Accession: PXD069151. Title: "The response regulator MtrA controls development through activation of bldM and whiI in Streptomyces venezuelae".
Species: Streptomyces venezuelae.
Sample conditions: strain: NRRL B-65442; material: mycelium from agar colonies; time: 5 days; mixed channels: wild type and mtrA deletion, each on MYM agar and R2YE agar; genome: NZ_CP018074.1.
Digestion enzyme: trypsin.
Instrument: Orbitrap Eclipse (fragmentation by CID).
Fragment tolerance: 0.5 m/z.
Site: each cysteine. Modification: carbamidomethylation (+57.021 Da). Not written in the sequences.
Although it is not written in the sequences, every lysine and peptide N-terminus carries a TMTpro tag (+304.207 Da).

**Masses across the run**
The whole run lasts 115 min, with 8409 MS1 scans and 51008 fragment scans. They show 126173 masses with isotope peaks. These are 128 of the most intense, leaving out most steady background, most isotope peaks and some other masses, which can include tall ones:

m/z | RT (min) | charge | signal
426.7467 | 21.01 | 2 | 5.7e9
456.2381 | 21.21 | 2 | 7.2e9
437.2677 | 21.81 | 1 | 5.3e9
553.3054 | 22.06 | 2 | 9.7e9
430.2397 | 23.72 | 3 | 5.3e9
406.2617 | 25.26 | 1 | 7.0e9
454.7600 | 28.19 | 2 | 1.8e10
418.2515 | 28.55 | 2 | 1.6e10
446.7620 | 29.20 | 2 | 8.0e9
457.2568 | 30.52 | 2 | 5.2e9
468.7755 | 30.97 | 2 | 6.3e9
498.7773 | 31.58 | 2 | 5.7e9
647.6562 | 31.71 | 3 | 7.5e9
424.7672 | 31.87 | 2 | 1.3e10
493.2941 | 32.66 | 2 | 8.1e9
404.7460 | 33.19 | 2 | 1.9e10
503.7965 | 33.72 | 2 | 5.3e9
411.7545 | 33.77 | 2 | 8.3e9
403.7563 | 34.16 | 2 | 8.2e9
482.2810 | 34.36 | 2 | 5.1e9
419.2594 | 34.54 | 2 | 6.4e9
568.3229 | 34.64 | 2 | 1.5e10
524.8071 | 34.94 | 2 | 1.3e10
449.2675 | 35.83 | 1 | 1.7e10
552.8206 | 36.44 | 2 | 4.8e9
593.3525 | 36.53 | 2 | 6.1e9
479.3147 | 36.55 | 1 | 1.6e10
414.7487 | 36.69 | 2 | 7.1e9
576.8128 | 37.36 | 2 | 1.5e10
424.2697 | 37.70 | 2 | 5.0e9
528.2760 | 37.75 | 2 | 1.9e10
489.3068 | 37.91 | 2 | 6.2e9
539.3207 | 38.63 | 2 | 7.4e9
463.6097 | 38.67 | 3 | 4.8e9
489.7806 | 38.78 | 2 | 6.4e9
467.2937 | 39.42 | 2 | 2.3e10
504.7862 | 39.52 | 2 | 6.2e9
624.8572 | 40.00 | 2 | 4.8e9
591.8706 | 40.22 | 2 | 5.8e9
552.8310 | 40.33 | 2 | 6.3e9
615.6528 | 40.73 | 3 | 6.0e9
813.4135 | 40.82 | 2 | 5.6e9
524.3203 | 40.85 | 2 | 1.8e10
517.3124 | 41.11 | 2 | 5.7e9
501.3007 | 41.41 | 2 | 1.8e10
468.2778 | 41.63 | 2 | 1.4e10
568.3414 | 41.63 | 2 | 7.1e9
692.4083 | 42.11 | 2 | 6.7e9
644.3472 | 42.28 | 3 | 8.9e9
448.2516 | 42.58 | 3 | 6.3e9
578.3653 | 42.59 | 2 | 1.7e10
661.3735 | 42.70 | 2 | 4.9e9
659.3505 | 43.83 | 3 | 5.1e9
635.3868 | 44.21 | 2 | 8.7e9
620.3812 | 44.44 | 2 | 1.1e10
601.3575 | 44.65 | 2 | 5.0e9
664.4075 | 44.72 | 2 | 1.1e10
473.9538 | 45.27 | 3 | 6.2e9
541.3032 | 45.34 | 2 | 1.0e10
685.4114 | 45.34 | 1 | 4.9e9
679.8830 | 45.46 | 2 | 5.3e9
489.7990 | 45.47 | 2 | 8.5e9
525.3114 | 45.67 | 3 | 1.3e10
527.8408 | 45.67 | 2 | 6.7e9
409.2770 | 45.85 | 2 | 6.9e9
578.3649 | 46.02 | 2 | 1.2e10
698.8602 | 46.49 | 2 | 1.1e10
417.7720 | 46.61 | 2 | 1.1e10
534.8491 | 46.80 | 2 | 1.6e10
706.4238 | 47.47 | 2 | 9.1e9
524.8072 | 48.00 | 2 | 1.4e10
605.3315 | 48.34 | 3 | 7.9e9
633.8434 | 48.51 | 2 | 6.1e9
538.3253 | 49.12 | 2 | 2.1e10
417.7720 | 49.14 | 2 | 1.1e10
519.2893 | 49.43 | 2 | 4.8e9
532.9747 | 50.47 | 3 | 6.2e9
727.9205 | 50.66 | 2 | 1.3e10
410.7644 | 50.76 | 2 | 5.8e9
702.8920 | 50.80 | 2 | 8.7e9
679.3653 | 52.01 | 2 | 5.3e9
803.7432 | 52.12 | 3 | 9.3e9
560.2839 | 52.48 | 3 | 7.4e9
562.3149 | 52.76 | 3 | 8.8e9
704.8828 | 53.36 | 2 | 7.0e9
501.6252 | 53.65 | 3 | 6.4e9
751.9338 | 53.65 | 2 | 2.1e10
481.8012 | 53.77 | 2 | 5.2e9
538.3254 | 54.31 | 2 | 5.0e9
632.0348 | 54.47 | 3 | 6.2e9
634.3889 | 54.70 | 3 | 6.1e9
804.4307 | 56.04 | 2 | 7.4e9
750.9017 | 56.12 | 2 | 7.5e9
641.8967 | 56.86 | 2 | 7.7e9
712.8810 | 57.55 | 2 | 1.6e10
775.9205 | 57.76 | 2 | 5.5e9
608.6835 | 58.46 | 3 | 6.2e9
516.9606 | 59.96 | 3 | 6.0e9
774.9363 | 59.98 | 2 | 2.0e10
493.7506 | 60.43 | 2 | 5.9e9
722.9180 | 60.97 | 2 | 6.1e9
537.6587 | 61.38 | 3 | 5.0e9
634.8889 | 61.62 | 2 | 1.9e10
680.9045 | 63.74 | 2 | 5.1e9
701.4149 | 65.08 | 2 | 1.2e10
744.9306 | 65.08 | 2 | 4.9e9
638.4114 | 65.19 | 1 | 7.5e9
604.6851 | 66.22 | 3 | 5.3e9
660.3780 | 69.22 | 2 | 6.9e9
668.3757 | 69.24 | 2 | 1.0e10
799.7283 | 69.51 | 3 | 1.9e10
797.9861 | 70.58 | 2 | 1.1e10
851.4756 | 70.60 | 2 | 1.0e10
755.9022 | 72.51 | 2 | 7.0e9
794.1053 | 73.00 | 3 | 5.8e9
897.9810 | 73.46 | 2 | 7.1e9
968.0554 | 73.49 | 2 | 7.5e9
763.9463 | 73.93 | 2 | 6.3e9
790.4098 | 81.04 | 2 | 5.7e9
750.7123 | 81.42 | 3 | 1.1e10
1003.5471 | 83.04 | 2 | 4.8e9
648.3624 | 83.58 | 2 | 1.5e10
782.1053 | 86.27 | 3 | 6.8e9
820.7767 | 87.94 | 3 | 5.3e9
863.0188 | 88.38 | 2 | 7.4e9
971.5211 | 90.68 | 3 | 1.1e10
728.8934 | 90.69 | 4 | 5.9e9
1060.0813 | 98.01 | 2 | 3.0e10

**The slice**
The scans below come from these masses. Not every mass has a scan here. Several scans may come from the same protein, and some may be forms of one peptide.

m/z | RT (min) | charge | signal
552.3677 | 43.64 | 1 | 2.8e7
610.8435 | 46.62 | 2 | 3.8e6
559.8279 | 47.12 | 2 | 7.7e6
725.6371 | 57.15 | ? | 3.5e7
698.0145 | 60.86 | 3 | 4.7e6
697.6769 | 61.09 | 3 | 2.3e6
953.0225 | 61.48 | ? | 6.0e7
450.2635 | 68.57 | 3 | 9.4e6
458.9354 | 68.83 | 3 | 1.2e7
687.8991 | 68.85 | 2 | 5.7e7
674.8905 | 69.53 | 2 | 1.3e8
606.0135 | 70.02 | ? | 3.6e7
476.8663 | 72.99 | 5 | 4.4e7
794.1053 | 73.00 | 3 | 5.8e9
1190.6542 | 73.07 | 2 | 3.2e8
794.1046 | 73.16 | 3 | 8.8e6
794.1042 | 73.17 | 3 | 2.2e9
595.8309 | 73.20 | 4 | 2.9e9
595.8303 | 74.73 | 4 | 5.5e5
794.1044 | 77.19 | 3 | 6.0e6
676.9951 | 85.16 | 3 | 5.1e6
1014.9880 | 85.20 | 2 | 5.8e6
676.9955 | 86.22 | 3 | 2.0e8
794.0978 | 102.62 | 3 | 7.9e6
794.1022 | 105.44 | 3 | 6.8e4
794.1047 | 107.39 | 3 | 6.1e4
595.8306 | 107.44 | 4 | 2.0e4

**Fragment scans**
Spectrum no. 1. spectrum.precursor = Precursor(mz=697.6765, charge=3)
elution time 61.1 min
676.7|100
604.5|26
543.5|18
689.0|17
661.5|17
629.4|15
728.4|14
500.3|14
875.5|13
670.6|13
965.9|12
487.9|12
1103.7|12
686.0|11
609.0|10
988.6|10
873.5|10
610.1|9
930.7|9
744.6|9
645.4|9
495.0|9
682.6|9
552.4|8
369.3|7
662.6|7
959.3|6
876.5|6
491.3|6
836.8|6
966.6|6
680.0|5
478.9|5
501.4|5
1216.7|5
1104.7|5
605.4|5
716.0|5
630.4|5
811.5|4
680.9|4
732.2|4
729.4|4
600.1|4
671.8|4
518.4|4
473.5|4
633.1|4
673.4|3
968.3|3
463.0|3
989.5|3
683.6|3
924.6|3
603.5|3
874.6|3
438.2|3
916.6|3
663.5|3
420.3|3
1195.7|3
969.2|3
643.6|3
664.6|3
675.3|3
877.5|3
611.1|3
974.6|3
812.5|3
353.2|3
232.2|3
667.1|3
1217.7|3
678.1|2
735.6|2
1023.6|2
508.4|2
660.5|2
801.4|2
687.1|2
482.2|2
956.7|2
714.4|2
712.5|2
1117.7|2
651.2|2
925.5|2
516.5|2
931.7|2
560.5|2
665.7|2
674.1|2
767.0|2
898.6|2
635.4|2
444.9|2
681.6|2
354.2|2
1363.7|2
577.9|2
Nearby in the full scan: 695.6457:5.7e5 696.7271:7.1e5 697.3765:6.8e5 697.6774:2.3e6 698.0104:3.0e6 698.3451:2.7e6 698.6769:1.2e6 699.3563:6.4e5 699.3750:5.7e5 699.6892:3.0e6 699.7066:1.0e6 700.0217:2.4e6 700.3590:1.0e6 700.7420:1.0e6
What each peak is:
y2	232.2
y3	369.3
b1	420.3
b7++	487.9
b2	491.3
y8++	495.0
y4	500.3
y4 iso1	501.4
b8-H2O++	543.5
b8++	552.4
b3	604.5
b3 iso1	605.4
b9++	609.0
y5	629.4
y5 iso1	630.4
b4	661.5
b4 iso1	662.6
b10++	682.6
y12++	716.0
y6	728.4
y6 iso1	729.4
y13++	744.6
b6	873.5
b6 iso1	874.6
y7	875.5
y7 iso1	876.5
b14++	930.7
b7	974.6
y8	988.6
y8 iso1	989.5
b8	1103.7
b8 iso1	1104.7
y9	1117.7
b9	1216.7
b9 iso1	1217.7
b10	1363.7
Candidates, best first: {"DAIGPDTELM(ox)VEMHGR": "99%"}

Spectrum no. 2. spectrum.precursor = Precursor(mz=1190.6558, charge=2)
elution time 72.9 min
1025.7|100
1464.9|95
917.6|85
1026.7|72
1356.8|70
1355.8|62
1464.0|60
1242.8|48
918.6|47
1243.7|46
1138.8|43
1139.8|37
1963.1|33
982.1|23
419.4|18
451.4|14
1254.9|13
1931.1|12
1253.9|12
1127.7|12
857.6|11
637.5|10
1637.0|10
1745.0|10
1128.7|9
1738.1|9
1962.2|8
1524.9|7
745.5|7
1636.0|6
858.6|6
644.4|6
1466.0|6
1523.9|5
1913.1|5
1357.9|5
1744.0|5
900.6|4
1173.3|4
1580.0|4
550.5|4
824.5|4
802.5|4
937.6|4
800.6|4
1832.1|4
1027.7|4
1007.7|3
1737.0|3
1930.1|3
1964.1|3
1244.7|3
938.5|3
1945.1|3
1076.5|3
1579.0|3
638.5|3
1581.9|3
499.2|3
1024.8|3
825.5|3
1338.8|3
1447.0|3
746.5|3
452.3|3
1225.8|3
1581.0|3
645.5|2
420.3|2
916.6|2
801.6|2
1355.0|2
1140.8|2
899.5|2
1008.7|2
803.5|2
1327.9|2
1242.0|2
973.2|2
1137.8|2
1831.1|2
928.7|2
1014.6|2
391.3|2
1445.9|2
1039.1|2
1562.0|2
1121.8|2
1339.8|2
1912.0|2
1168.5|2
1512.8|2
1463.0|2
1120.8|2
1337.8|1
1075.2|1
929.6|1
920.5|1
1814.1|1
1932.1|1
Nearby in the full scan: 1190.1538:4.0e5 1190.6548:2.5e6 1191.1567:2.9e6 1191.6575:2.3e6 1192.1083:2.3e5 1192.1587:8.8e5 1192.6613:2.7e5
What each peak is:
a1	391.3
b1	419.4
b1 iso1	420.3
y1	451.4
y1 iso1	452.3
y2	550.5
y3	637.5
y3 iso1	638.5
b3	644.4
b3 iso1	645.5
b4	745.5
b4 iso1	746.5
y4	800.6
y4 iso1	801.6
b5	802.5
b5 iso1	803.5
y5	857.6
y5 iso1	858.6
b6-H2O	899.5
b6-NH3	900.6
b6	917.6
b6 iso1	918.6
y6	928.7
y6 iso1	929.6
y7-H2O	1007.7
b7	1014.6
y7	1025.7
y7 iso1	1026.7
y8-H2O	1120.8
b8	1127.7
b8 iso1	1128.7
y8	1138.8
y8 iso1	1139.8
b9-NH3	1225.8
b9	1242.8
b9 iso1	1243.7
y9	1253.9
a10	1327.9
b10-H2O	1337.8
b10-NH3	1338.8
b10-NH3 iso1	1339.8
b10	1355.8
y11-H2O	1445.9
y11-NH3	1447.0
y11	1464.0
b12	1523.9
y12	1579.0
b13	1581.0
b13 iso1	1581.9
y13	1636.0
y14	1737.0
b14	1744.0
b15-NH3	1814.1
b15	1831.1
b16-NH3	1913.1
b16	1930.1
y16-NH3	1945.1
y16	1962.2
Candidates, best first: {"NPQTGDPIN(deam)IPAGYSVK": "99%"}

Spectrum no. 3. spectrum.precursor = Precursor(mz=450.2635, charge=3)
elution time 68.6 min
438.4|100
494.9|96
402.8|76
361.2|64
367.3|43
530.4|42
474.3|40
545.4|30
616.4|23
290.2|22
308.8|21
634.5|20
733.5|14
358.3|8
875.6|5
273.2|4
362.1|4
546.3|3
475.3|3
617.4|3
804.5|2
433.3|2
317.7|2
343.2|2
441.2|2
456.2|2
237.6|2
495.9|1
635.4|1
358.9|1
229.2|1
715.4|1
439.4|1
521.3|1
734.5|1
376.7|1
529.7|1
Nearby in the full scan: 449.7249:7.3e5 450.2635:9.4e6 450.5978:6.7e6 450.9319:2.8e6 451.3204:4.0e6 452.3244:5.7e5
What each peak is:
y2	290.2
y6++	308.8
b3++	317.7
y7++	358.3
y3	361.2
y3 iso1	362.1
b4++	367.3
b5++	402.8
b6++	438.4
y4	474.3
y4 iso1	475.3
b7++	494.9
b8++	530.4
y5	545.4
y5 iso1	546.3
y6	616.4
y6 iso1	617.4
b3	634.5
b3 iso1	635.4
b4	733.5
b4 iso1	734.5
b5	804.5
b6	875.6
Candidates, best first: {"SELVAALADR": "99%"}

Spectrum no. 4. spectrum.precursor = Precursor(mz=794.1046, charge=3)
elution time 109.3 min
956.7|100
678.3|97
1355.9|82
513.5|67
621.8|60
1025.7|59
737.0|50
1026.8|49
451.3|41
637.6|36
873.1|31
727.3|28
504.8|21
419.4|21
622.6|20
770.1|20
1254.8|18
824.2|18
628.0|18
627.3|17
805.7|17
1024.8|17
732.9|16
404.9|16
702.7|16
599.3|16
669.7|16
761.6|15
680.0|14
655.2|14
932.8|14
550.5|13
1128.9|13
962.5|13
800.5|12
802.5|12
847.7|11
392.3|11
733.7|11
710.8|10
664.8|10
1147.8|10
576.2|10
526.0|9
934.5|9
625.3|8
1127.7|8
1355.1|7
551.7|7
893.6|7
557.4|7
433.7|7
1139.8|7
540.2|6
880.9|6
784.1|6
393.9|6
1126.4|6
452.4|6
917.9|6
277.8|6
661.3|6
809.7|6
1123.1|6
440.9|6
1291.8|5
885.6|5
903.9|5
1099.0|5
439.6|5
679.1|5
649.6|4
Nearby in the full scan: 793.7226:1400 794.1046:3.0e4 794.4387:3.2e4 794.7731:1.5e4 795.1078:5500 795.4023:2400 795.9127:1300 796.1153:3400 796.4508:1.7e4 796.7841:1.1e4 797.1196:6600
The same neutral mass as scan 2, at another charge, but 36 min later. Recurring here: that scan's b5, b8, b10, y1, y2, y3, y4 and y7.
What each peak is:
b1	419.4
y1	451.3
y1 iso1	452.4
y7++	513.5
y2	550.5
b9++	621.8
y9++ or b3-NH3	627.3
y3	637.6
b10-H2O++	669.7
b10++	678.3
b11++	727.3
y4	800.5
b5	802.5
y13-H2O++	809.7
b16-H2O++	956.7
y7	1025.7
y7 iso1	1026.8
b8	1127.7
b10	1355.9
Candidates, best first: {"NPQTGDPIN(deam)IPAGYSVK": "90%"}

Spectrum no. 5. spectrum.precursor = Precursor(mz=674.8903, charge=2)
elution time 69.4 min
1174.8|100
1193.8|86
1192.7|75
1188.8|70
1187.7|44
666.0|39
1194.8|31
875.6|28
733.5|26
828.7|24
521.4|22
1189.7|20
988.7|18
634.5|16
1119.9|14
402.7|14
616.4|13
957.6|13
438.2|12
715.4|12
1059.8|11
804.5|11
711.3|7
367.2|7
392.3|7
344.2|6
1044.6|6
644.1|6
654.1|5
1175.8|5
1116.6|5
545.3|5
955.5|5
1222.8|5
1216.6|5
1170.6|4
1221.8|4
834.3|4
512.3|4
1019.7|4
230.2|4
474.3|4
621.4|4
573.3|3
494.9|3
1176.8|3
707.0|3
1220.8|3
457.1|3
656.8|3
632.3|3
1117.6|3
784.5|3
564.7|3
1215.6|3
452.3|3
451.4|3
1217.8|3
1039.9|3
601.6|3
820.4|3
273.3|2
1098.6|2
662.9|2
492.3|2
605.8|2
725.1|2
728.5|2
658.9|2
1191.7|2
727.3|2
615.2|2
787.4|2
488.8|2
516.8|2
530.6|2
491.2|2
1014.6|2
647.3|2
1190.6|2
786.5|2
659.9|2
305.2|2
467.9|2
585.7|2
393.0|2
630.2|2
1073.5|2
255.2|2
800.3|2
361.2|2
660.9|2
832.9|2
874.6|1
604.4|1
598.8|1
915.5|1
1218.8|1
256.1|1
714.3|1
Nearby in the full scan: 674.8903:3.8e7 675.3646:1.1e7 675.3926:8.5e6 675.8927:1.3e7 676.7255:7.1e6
Same neutral mass as scan 3, at another charge. The peaks in common include that scan's b3, b4, b5, b6, y4 and y5.
What each peak is:
y3-NH3	344.2
b1	392.3
y4	474.3
b2	521.4
y5	545.3
y6 or b3-H2O	616.4
b3	634.5
precursor-H2O++	666.0
y7 or b4-H2O	715.4
b4	733.5
b5	804.5
y8	828.7
b6	875.6
y9	957.6
b7	988.7
b8	1059.8
b9	1174.8
b9 iso1	1175.8
Candidates, best first: {"SELVAALADR": "99%"}

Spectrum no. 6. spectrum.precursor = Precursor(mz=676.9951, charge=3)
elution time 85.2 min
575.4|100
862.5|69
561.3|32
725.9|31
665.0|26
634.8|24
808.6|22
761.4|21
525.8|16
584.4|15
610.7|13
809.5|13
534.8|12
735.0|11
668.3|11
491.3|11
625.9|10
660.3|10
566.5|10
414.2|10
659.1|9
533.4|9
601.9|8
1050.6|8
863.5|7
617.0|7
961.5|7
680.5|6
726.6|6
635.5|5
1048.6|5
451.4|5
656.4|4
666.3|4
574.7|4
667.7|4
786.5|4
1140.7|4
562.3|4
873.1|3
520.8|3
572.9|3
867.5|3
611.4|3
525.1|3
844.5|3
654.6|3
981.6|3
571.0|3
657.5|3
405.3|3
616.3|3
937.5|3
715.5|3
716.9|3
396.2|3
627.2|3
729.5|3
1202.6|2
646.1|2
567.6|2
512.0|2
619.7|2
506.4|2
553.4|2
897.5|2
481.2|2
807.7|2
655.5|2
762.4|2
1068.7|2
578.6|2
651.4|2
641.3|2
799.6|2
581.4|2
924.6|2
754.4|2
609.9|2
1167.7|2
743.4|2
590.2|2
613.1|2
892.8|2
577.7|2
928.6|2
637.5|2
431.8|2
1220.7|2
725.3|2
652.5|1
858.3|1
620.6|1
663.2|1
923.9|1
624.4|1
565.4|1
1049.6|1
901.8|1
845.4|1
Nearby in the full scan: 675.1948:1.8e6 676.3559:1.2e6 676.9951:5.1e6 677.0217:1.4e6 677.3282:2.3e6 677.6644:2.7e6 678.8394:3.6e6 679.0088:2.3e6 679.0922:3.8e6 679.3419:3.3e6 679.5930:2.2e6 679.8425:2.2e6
What each peak is:
y3-H2O	396.2
y3	414.2
b6++	491.3
b7-H2O++	525.8
b2	533.4
b7++	534.8
y10++	553.4
y4	561.3
y4 iso1	562.3
b8-H2O++	575.4
b8++	584.4
y11-H2O++	601.9
y11++	610.7
b9-H2O++	625.9
b9++	634.8
y5-H2O	656.4
b3	680.5
b11-H2O++	725.9
b11++	735.0
y6	761.4
y6 iso1	762.4
b12++	808.6
y7	862.5
y7 iso1	863.5
b14++	937.5
y8	961.5
b6	981.6
y9	1048.6
y9 iso1	1049.6
b7-H2O	1050.6
b7	1068.7
y11-H2O	1202.6
Candidates, best first: {"EVFEDGSVTSLFEEH": "99%"}

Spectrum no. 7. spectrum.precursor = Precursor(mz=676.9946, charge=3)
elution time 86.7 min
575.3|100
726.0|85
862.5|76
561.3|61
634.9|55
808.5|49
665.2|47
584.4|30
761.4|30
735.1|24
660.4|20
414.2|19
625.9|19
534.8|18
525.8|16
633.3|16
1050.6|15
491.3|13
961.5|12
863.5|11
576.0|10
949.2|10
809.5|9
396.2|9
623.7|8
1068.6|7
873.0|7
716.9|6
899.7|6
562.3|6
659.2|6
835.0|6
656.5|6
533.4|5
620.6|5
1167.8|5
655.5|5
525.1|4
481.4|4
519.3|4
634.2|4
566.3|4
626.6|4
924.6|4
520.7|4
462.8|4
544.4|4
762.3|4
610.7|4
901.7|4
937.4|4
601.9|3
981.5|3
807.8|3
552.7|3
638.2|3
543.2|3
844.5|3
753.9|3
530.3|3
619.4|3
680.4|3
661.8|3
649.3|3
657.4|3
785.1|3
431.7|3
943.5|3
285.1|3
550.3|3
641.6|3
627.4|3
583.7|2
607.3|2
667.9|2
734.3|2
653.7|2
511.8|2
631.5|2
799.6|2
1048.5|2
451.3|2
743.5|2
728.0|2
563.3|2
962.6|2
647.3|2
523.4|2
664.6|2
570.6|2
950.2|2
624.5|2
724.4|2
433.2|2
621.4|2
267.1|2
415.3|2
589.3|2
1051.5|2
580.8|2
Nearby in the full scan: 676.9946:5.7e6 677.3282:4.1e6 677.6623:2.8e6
Same precursor as scan 6, but 2 min later. The peaks in common include scan 6's b11++, b12++, y3, y4, y6, y7, y8 and y9.
What each peak is:
y2	285.1
y3-H2O	396.2
y3	414.2
y3 iso1	415.3
y8++	481.4
b6++	491.3
b7-H2O++	525.8
b2	533.4
b7++	534.8
y4	561.3
y4 iso1	562.3
b8-H2O++	575.3
b8++	584.4
b9-H2O++	625.9
b9++	634.9
b3	680.4
b11-H2O++	726.0
b11++	735.1
y6	761.4
y6 iso1	762.3
b12++	808.5
y7	862.5
y7 iso1	863.5
b5	924.6
y8	961.5
y8 iso1	962.6
b6	981.5
y9	1048.5
b7-H2O	1050.6
b7-H2O iso1	1051.5
b7	1068.6
b8	1167.8
Candidates, best first: {"EVFEDGSVTSLFEEH": "99%"}

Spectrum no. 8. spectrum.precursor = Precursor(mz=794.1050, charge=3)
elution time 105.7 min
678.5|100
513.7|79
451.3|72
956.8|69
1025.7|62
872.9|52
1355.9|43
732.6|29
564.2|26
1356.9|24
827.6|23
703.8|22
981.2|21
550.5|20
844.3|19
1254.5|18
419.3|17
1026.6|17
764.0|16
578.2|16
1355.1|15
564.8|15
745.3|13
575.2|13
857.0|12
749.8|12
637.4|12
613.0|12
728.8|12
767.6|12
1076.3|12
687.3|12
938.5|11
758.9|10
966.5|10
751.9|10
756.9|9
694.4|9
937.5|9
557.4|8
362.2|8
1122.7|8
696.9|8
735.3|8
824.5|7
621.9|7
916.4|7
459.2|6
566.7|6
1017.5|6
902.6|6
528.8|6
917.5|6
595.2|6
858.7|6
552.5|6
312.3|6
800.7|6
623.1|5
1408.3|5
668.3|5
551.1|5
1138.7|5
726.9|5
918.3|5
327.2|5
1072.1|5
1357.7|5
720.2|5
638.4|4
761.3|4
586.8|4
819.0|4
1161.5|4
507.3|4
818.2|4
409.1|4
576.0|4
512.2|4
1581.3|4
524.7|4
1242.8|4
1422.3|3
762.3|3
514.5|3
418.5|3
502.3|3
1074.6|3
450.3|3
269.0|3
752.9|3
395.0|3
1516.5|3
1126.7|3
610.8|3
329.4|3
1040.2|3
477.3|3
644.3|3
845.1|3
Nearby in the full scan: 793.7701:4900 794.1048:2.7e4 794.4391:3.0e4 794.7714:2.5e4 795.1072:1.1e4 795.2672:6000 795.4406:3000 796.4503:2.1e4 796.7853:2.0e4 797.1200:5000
The same precursor as scan 4, but 4 min earlier. Recurring here: that scan's b10++, b11++, y1, y2, y3, y4, y7 and y7++.
What each peak is:
b1	419.3
y1	451.3
y7++	513.7
y2	550.5
b8++	564.2
b9-H2O++	613.0
b9++	621.9
y3	637.4
y3 iso1	638.4
b3	644.3
b10++	678.5
b11++	726.9
y11++	732.6
b4	745.3
y4	800.7
b14++	872.9
b16-H2O++	956.8
y7	1025.7
y7 iso1	1026.6
y8	1138.7
b9	1242.8
b10	1355.9
b10 iso1	1356.9
Candidates, best first: {"NPQTGDPIN(deam)IPAGYSVK": "95%"}

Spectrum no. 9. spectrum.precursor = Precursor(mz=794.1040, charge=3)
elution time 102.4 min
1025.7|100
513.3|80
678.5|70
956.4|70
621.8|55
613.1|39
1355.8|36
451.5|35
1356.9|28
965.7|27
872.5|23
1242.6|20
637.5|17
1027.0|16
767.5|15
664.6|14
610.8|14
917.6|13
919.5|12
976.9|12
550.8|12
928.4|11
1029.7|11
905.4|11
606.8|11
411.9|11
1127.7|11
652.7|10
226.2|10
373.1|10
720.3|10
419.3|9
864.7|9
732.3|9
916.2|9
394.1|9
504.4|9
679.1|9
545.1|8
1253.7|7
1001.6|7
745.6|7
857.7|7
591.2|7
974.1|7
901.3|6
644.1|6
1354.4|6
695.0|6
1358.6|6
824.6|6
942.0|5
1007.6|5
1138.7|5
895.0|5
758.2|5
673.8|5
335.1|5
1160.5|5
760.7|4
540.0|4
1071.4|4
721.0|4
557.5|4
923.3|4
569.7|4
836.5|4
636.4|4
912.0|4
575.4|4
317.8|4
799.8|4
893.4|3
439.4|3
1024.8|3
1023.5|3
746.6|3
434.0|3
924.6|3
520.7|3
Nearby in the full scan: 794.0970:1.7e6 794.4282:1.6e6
The same precursor as scan 4, but 7 min earlier. Recurring here: scan 4's b8, b9++, b10, b10++, y1, y3, y7 and y7++.
What each peak is:
y1++	226.2
b1	419.3
y1	451.5
y7++	513.3
b9-H2O++	613.1
b9++	621.8
y3	637.5
b10++	678.5
b4	745.6
b4 iso1	746.6
y5	857.7
b14++	872.5
b15++	916.2
b6	917.6
b16-H2O++	956.4
b16++	965.7
y7-H2O	1007.6
y7	1025.7
b8	1127.7
y8	1138.7
y9	1253.7
b10	1355.8
b10 iso1	1356.9
Candidates, best first: {"NPQTGDPIN(deam)IPAGYSVK": "90%"}

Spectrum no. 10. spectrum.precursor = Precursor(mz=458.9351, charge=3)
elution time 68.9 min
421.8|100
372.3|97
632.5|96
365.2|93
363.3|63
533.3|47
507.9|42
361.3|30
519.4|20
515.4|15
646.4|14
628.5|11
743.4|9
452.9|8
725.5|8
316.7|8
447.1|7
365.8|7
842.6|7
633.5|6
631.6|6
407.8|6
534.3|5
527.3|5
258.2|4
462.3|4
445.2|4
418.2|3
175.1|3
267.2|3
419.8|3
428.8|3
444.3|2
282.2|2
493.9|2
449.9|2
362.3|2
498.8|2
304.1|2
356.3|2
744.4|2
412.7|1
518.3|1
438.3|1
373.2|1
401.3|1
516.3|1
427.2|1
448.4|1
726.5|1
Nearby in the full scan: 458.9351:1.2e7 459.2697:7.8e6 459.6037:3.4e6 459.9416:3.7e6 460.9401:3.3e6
What each peak is:
y1	175.1
y5-H2O++	258.2
y5++	267.2
y3	361.3
y3 iso1	362.3
y7-H2O++	363.3
y7++	372.3
y8-H2O++	419.8
b5++	421.8
y8++	428.8
y4-H2O	444.3
y4-NH3	445.2
precursor-H2O+++	452.9
y4	462.3
b7++	507.9
y5-H2O	515.4
y5-H2O iso1	516.3
b2	519.4
b8-H2O++	527.3
y5	533.3
y5 iso1	534.3
y6-H2O	628.5
b3	632.5
b3 iso1	633.5
y6	646.4
y7-H2O	725.5
y7-H2O iso1	726.5
y7	743.4
y7 iso1	744.4
b5	842.6
Candidates, best first: {"VDLPIATGER": "99%"}

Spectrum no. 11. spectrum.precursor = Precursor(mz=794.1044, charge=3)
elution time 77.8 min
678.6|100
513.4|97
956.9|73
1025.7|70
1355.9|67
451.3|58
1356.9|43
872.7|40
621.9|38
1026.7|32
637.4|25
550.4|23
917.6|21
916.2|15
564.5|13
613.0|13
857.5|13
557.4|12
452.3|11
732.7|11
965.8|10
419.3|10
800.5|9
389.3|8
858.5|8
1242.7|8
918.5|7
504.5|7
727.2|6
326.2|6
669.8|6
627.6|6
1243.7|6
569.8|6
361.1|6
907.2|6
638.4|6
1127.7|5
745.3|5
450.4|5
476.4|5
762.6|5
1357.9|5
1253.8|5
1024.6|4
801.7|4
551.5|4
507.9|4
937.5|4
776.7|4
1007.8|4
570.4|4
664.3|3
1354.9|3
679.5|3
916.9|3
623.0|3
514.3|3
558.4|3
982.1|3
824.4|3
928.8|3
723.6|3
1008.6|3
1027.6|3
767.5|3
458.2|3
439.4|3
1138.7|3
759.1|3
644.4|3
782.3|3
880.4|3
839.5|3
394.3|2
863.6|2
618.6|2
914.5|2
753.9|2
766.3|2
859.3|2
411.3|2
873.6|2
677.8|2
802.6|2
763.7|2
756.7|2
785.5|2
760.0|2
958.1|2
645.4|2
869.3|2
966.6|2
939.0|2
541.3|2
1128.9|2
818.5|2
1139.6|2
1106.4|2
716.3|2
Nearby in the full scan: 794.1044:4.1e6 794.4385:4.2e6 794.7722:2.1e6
Same precursor as scan 4, but 32 min earlier. Recurring here: that scan's b10, b10++, y1, y2, y3, y4, y7 and y7++.
What each peak is:
b1	419.3
y1	451.3
y1 iso1	452.3
y7++	513.4
y2	550.4
y2 iso1	551.5
b8++	564.5
y8++	569.8
b9-H2O++	613.0
b9++	621.9
y3	637.4
y3 iso1	638.4
b3	644.4
b10++	678.6
y11++	732.7
y4	800.5
y4 iso1	801.7
y5-H2O	839.5
y5	857.5
y5 iso1	858.5
b14++	872.7
b15++	916.2
b6	917.6
b6 iso1	918.5
b16++	965.8
y7	1025.7
y7 iso1	1026.7
b8	1127.7
y8	1138.7
y8 iso1	1139.6
b9	1242.7
b9 iso1	1243.7
y9	1253.8
b10	1355.9
b10 iso1	1356.9
Candidates, best first: {"NPQTGDPIN(deam)IPAGYSVK": "99%"}

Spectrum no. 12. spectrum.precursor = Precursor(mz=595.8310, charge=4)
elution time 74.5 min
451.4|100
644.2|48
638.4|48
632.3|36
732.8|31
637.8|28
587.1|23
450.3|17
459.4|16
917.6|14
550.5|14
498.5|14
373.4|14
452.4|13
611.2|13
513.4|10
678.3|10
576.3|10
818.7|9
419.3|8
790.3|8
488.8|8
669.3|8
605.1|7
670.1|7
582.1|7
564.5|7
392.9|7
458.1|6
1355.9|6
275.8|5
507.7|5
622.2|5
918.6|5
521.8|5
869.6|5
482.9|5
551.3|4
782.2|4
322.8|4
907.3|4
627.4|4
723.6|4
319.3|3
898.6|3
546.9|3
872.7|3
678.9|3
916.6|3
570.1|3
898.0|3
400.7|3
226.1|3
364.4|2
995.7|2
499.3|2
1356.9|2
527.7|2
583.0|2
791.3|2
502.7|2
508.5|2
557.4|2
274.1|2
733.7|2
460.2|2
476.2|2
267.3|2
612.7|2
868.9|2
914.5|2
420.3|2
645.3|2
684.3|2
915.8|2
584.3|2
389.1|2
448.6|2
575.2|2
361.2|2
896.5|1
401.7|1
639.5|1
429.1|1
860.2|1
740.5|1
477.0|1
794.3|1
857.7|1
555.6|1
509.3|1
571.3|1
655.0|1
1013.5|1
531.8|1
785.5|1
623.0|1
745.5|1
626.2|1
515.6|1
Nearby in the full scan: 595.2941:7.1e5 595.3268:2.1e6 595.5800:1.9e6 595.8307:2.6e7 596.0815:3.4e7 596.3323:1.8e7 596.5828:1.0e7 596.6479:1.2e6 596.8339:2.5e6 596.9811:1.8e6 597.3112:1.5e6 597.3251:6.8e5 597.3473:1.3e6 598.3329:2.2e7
Same neutral mass as scan 8, at another charge, but 31 min earlier. Shared peaks include scan 8's b8++, b10, b10++, b14++, y1, y2, y7++ and y11++.
What each peak is:
y3++	319.3
b4++	373.4
b1	419.3
b1 iso1	420.3
y1	451.4
y1 iso1	452.4
b6++	459.4
b2-H2O	498.5
y7++	513.4
y2	550.5
y2 iso1	551.3
b8++	564.5
y8++	570.1
b3	644.2
b3 iso1	645.3
b10++	678.3
y11++	732.8
y13++	818.7
b14++	872.7
b6	917.6
b6 iso1	918.6
b10	1355.9
b10 iso1	1356.9
Candidates, best first: {"NPQTGDPIN(deam)IPAGYSVK": "98%"}

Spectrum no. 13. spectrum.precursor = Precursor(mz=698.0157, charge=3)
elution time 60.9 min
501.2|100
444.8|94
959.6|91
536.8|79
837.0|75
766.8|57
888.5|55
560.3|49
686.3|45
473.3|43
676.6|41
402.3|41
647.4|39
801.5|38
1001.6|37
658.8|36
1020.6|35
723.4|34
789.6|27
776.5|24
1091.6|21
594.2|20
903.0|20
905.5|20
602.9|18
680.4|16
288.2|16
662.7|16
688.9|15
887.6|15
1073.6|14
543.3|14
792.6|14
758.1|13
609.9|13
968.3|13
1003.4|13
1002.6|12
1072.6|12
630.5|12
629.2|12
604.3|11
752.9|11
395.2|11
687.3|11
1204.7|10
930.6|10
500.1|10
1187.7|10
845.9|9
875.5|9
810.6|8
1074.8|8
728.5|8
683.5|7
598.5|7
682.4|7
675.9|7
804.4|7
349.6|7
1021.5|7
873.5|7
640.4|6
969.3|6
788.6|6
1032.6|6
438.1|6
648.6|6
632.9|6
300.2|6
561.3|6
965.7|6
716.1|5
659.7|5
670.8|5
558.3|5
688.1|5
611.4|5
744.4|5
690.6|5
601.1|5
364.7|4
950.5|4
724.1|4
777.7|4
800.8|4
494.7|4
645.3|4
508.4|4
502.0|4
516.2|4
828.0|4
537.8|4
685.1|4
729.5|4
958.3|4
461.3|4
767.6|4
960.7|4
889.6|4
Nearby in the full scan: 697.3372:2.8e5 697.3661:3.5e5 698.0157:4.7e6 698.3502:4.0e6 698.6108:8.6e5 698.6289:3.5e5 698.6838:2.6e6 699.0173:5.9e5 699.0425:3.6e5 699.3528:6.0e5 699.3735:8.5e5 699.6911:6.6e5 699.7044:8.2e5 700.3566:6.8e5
What each peak is: no assignments
Candidates, best first: unidentified

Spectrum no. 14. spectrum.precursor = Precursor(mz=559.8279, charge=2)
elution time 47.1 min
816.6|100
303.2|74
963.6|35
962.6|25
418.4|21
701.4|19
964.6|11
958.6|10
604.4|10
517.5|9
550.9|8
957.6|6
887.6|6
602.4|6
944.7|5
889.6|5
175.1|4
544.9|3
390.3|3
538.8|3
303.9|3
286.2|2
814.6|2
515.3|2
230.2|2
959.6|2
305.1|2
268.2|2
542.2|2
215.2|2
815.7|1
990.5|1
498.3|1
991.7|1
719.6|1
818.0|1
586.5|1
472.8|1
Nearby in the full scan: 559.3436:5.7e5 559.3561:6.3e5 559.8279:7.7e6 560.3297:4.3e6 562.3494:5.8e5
What each peak is:
y1	175.1
y3-NH3	286.2
y3	303.2
a1	390.3
b1 or y4	418.4
y5	515.3
b2	517.5
precursor-H2O++	550.9
b3-H2O	586.5
y6	602.4
b3	604.4
y7	701.4
b5	816.6
b6	887.6
b7	944.7
Candidates, best first: {"IVSPDAGR": "99%"}

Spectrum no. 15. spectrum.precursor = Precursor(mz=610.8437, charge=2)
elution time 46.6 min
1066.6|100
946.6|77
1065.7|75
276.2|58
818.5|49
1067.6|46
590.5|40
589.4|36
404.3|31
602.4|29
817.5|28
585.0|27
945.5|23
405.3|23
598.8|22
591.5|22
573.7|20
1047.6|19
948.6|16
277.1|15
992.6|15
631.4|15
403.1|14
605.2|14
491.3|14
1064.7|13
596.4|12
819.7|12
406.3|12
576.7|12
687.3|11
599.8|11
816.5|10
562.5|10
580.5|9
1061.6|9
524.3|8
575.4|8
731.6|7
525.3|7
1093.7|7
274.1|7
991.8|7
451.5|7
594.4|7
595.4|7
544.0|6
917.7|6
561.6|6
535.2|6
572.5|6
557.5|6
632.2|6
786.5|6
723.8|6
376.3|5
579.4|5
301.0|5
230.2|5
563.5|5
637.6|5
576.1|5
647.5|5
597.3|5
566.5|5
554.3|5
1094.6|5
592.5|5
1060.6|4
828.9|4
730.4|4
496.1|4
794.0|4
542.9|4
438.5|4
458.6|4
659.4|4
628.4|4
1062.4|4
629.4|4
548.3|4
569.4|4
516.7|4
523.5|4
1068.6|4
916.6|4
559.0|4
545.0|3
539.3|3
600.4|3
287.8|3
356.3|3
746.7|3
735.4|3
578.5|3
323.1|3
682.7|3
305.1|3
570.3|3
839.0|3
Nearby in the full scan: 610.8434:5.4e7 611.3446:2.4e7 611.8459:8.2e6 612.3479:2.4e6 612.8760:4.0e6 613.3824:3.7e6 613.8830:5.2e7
What each peak is:
y2	276.2
a1	376.3
b1	404.3
y3	405.3
b2	491.3
a3	562.5
b3	590.5
y5	631.4
y5 iso1	632.2
y6	730.4
b5	816.5
y7	817.5
b6	945.5
Candidates, best first: {"VSVPEETR": "60%", "other": "40%"}

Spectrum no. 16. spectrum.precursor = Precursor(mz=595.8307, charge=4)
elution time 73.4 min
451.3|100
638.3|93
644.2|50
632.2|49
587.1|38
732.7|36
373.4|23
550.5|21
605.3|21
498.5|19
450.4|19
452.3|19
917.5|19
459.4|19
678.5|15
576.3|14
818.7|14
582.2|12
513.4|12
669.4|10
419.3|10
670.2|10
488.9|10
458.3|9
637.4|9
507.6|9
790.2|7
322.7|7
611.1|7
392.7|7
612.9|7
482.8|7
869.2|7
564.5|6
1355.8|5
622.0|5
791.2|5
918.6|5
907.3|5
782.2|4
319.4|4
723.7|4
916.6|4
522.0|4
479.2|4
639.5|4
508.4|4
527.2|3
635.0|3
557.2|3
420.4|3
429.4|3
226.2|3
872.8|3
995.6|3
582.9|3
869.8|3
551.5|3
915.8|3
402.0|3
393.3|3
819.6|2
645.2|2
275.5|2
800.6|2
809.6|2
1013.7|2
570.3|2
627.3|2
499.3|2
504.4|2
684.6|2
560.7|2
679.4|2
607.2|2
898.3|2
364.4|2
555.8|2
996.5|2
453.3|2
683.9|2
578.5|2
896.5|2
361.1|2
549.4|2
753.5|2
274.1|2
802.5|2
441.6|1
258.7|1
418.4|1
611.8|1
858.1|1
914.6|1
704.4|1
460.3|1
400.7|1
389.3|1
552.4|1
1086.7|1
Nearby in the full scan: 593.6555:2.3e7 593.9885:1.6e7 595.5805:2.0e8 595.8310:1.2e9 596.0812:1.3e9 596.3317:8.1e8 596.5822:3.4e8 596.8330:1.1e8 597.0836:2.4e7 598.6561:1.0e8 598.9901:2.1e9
The same neutral mass as scan 8, at another charge, but 32 min earlier. Recurring here: that scan's b10, b10++, y1, y2, y3, y4, y7++ and y11++.
What each peak is:
y1++	226.2
y3++	319.4
b4++	373.4
b1	419.3
b1 iso1	420.4
y5++	429.4
y1	451.3
y1 iso1	452.3
b6++	459.4
y7++	513.4
y2	550.5
y2 iso1	551.5
b8++	564.5
b9-H2O++	612.9
b9++	622.0
y3	637.4
b3 or b16+++	644.2
b10-H2O++	669.4
b10++	678.5
y11++	732.7
y4	800.6
y13++	818.7
y14++	869.2
b6	917.5
b6 iso1	918.6
b10	1355.8
Candidates, best first: {"NPQTGDPIN(deam)IPAGYSVK": "98%"}

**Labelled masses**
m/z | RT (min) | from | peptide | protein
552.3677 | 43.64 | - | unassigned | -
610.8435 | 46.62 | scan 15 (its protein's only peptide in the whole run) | VSVPEETR (uncertain) | Tubulin-like doman-containing protein (A0A5P2AQZ0), if the peptide is right (rests on one peptide)
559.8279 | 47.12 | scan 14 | IVSPDAGR | prs
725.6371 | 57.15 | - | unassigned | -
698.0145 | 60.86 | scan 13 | unassigned | -
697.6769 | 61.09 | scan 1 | DAIGPDTELM(ox)VEMHGR | Dehydratase (A0A5P2AQH9)
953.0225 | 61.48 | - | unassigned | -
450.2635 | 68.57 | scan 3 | SELVAALADR | DNA-binding protein HU 1 (A0A5P2AYE4)
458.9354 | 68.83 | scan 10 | VDLPIATGER | Dehydratase (A0A5P2AQH9)
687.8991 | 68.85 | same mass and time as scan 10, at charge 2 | VDLPIATGER | Dehydratase (A0A5P2AQH9)
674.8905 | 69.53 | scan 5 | SELVAALADR | DNA-binding protein HU 1 (A0A5P2AYE4)
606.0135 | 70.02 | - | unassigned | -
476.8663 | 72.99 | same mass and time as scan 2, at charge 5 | NPQTGDPIN(deam)IPAGYSVK | DNA-binding protein HU 1 (A0A5P2AYE4)
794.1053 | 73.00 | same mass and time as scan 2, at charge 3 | NPQTGDPIN(deam)IPAGYSVK | DNA-binding protein HU 1 (A0A5P2AYE4)
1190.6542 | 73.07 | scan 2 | NPQTGDPIN(deam)IPAGYSVK | DNA-binding protein HU 1 (A0A5P2AYE4)
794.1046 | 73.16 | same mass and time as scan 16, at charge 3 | NPQTGDPIN(deam)IPAGYSVK | DNA-binding protein HU 1 (A0A5P2AYE4)
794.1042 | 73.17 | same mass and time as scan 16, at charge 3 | NPQTGDPIN(deam)IPAGYSVK | DNA-binding protein HU 1 (A0A5P2AYE4)
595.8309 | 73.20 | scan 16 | NPQTGDPIN(deam)IPAGYSVK | DNA-binding protein HU 1 (A0A5P2AYE4)
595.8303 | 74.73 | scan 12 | NPQTGDPIN(deam)IPAGYSVK | DNA-binding protein HU 1 (A0A5P2AYE4)
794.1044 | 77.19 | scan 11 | NPQTGDPIN(deam)IPAGYSVK | DNA-binding protein HU 1 (A0A5P2AYE4)
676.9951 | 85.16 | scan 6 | EVFEDGSVTSLFEEH | prs
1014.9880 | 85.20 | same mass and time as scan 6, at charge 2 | EVFEDGSVTSLFEEH | prs
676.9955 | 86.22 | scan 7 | EVFEDGSVTSLFEEH | prs
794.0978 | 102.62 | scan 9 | NPQTGDPIN(deam)IPAGYSVK | DNA-binding protein HU 1 (A0A5P2AYE4)
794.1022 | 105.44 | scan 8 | NPQTGDPIN(deam)IPAGYSVK | DNA-binding protein HU 1 (A0A5P2AYE4)
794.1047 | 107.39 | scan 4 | NPQTGDPIN(deam)IPAGYSVK | DNA-binding protein HU 1 (A0A5P2AYE4)
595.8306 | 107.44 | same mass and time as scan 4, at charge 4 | NPQTGDPIN(deam)IPAGYSVK | DNA-binding protein HU 1 (A0A5P2AYE4)

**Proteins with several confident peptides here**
- Scans 1 and 10: 2 peptides of Dehydratase (DEJ46_05080, A0A5P2AQH9). These scans cover residues 179-194 and 234-243 of its 384 residues.
- Scans 2, 3, 4, 5, 8, 9, 11, 12 and 16: 2 peptides of DNA-binding protein HU 1 (DEJ46_24765, A0A5P2AYE4). These scans cover residues 4-13 and 63-79 of its 93 residues.
- Scans 6, 7 and 14: 2 peptides of Ribose-phosphate pyrophosphokinase (prs, A0A5P2AUE4). These scans cover residues 174-181 and 310-324 of its 324 residues.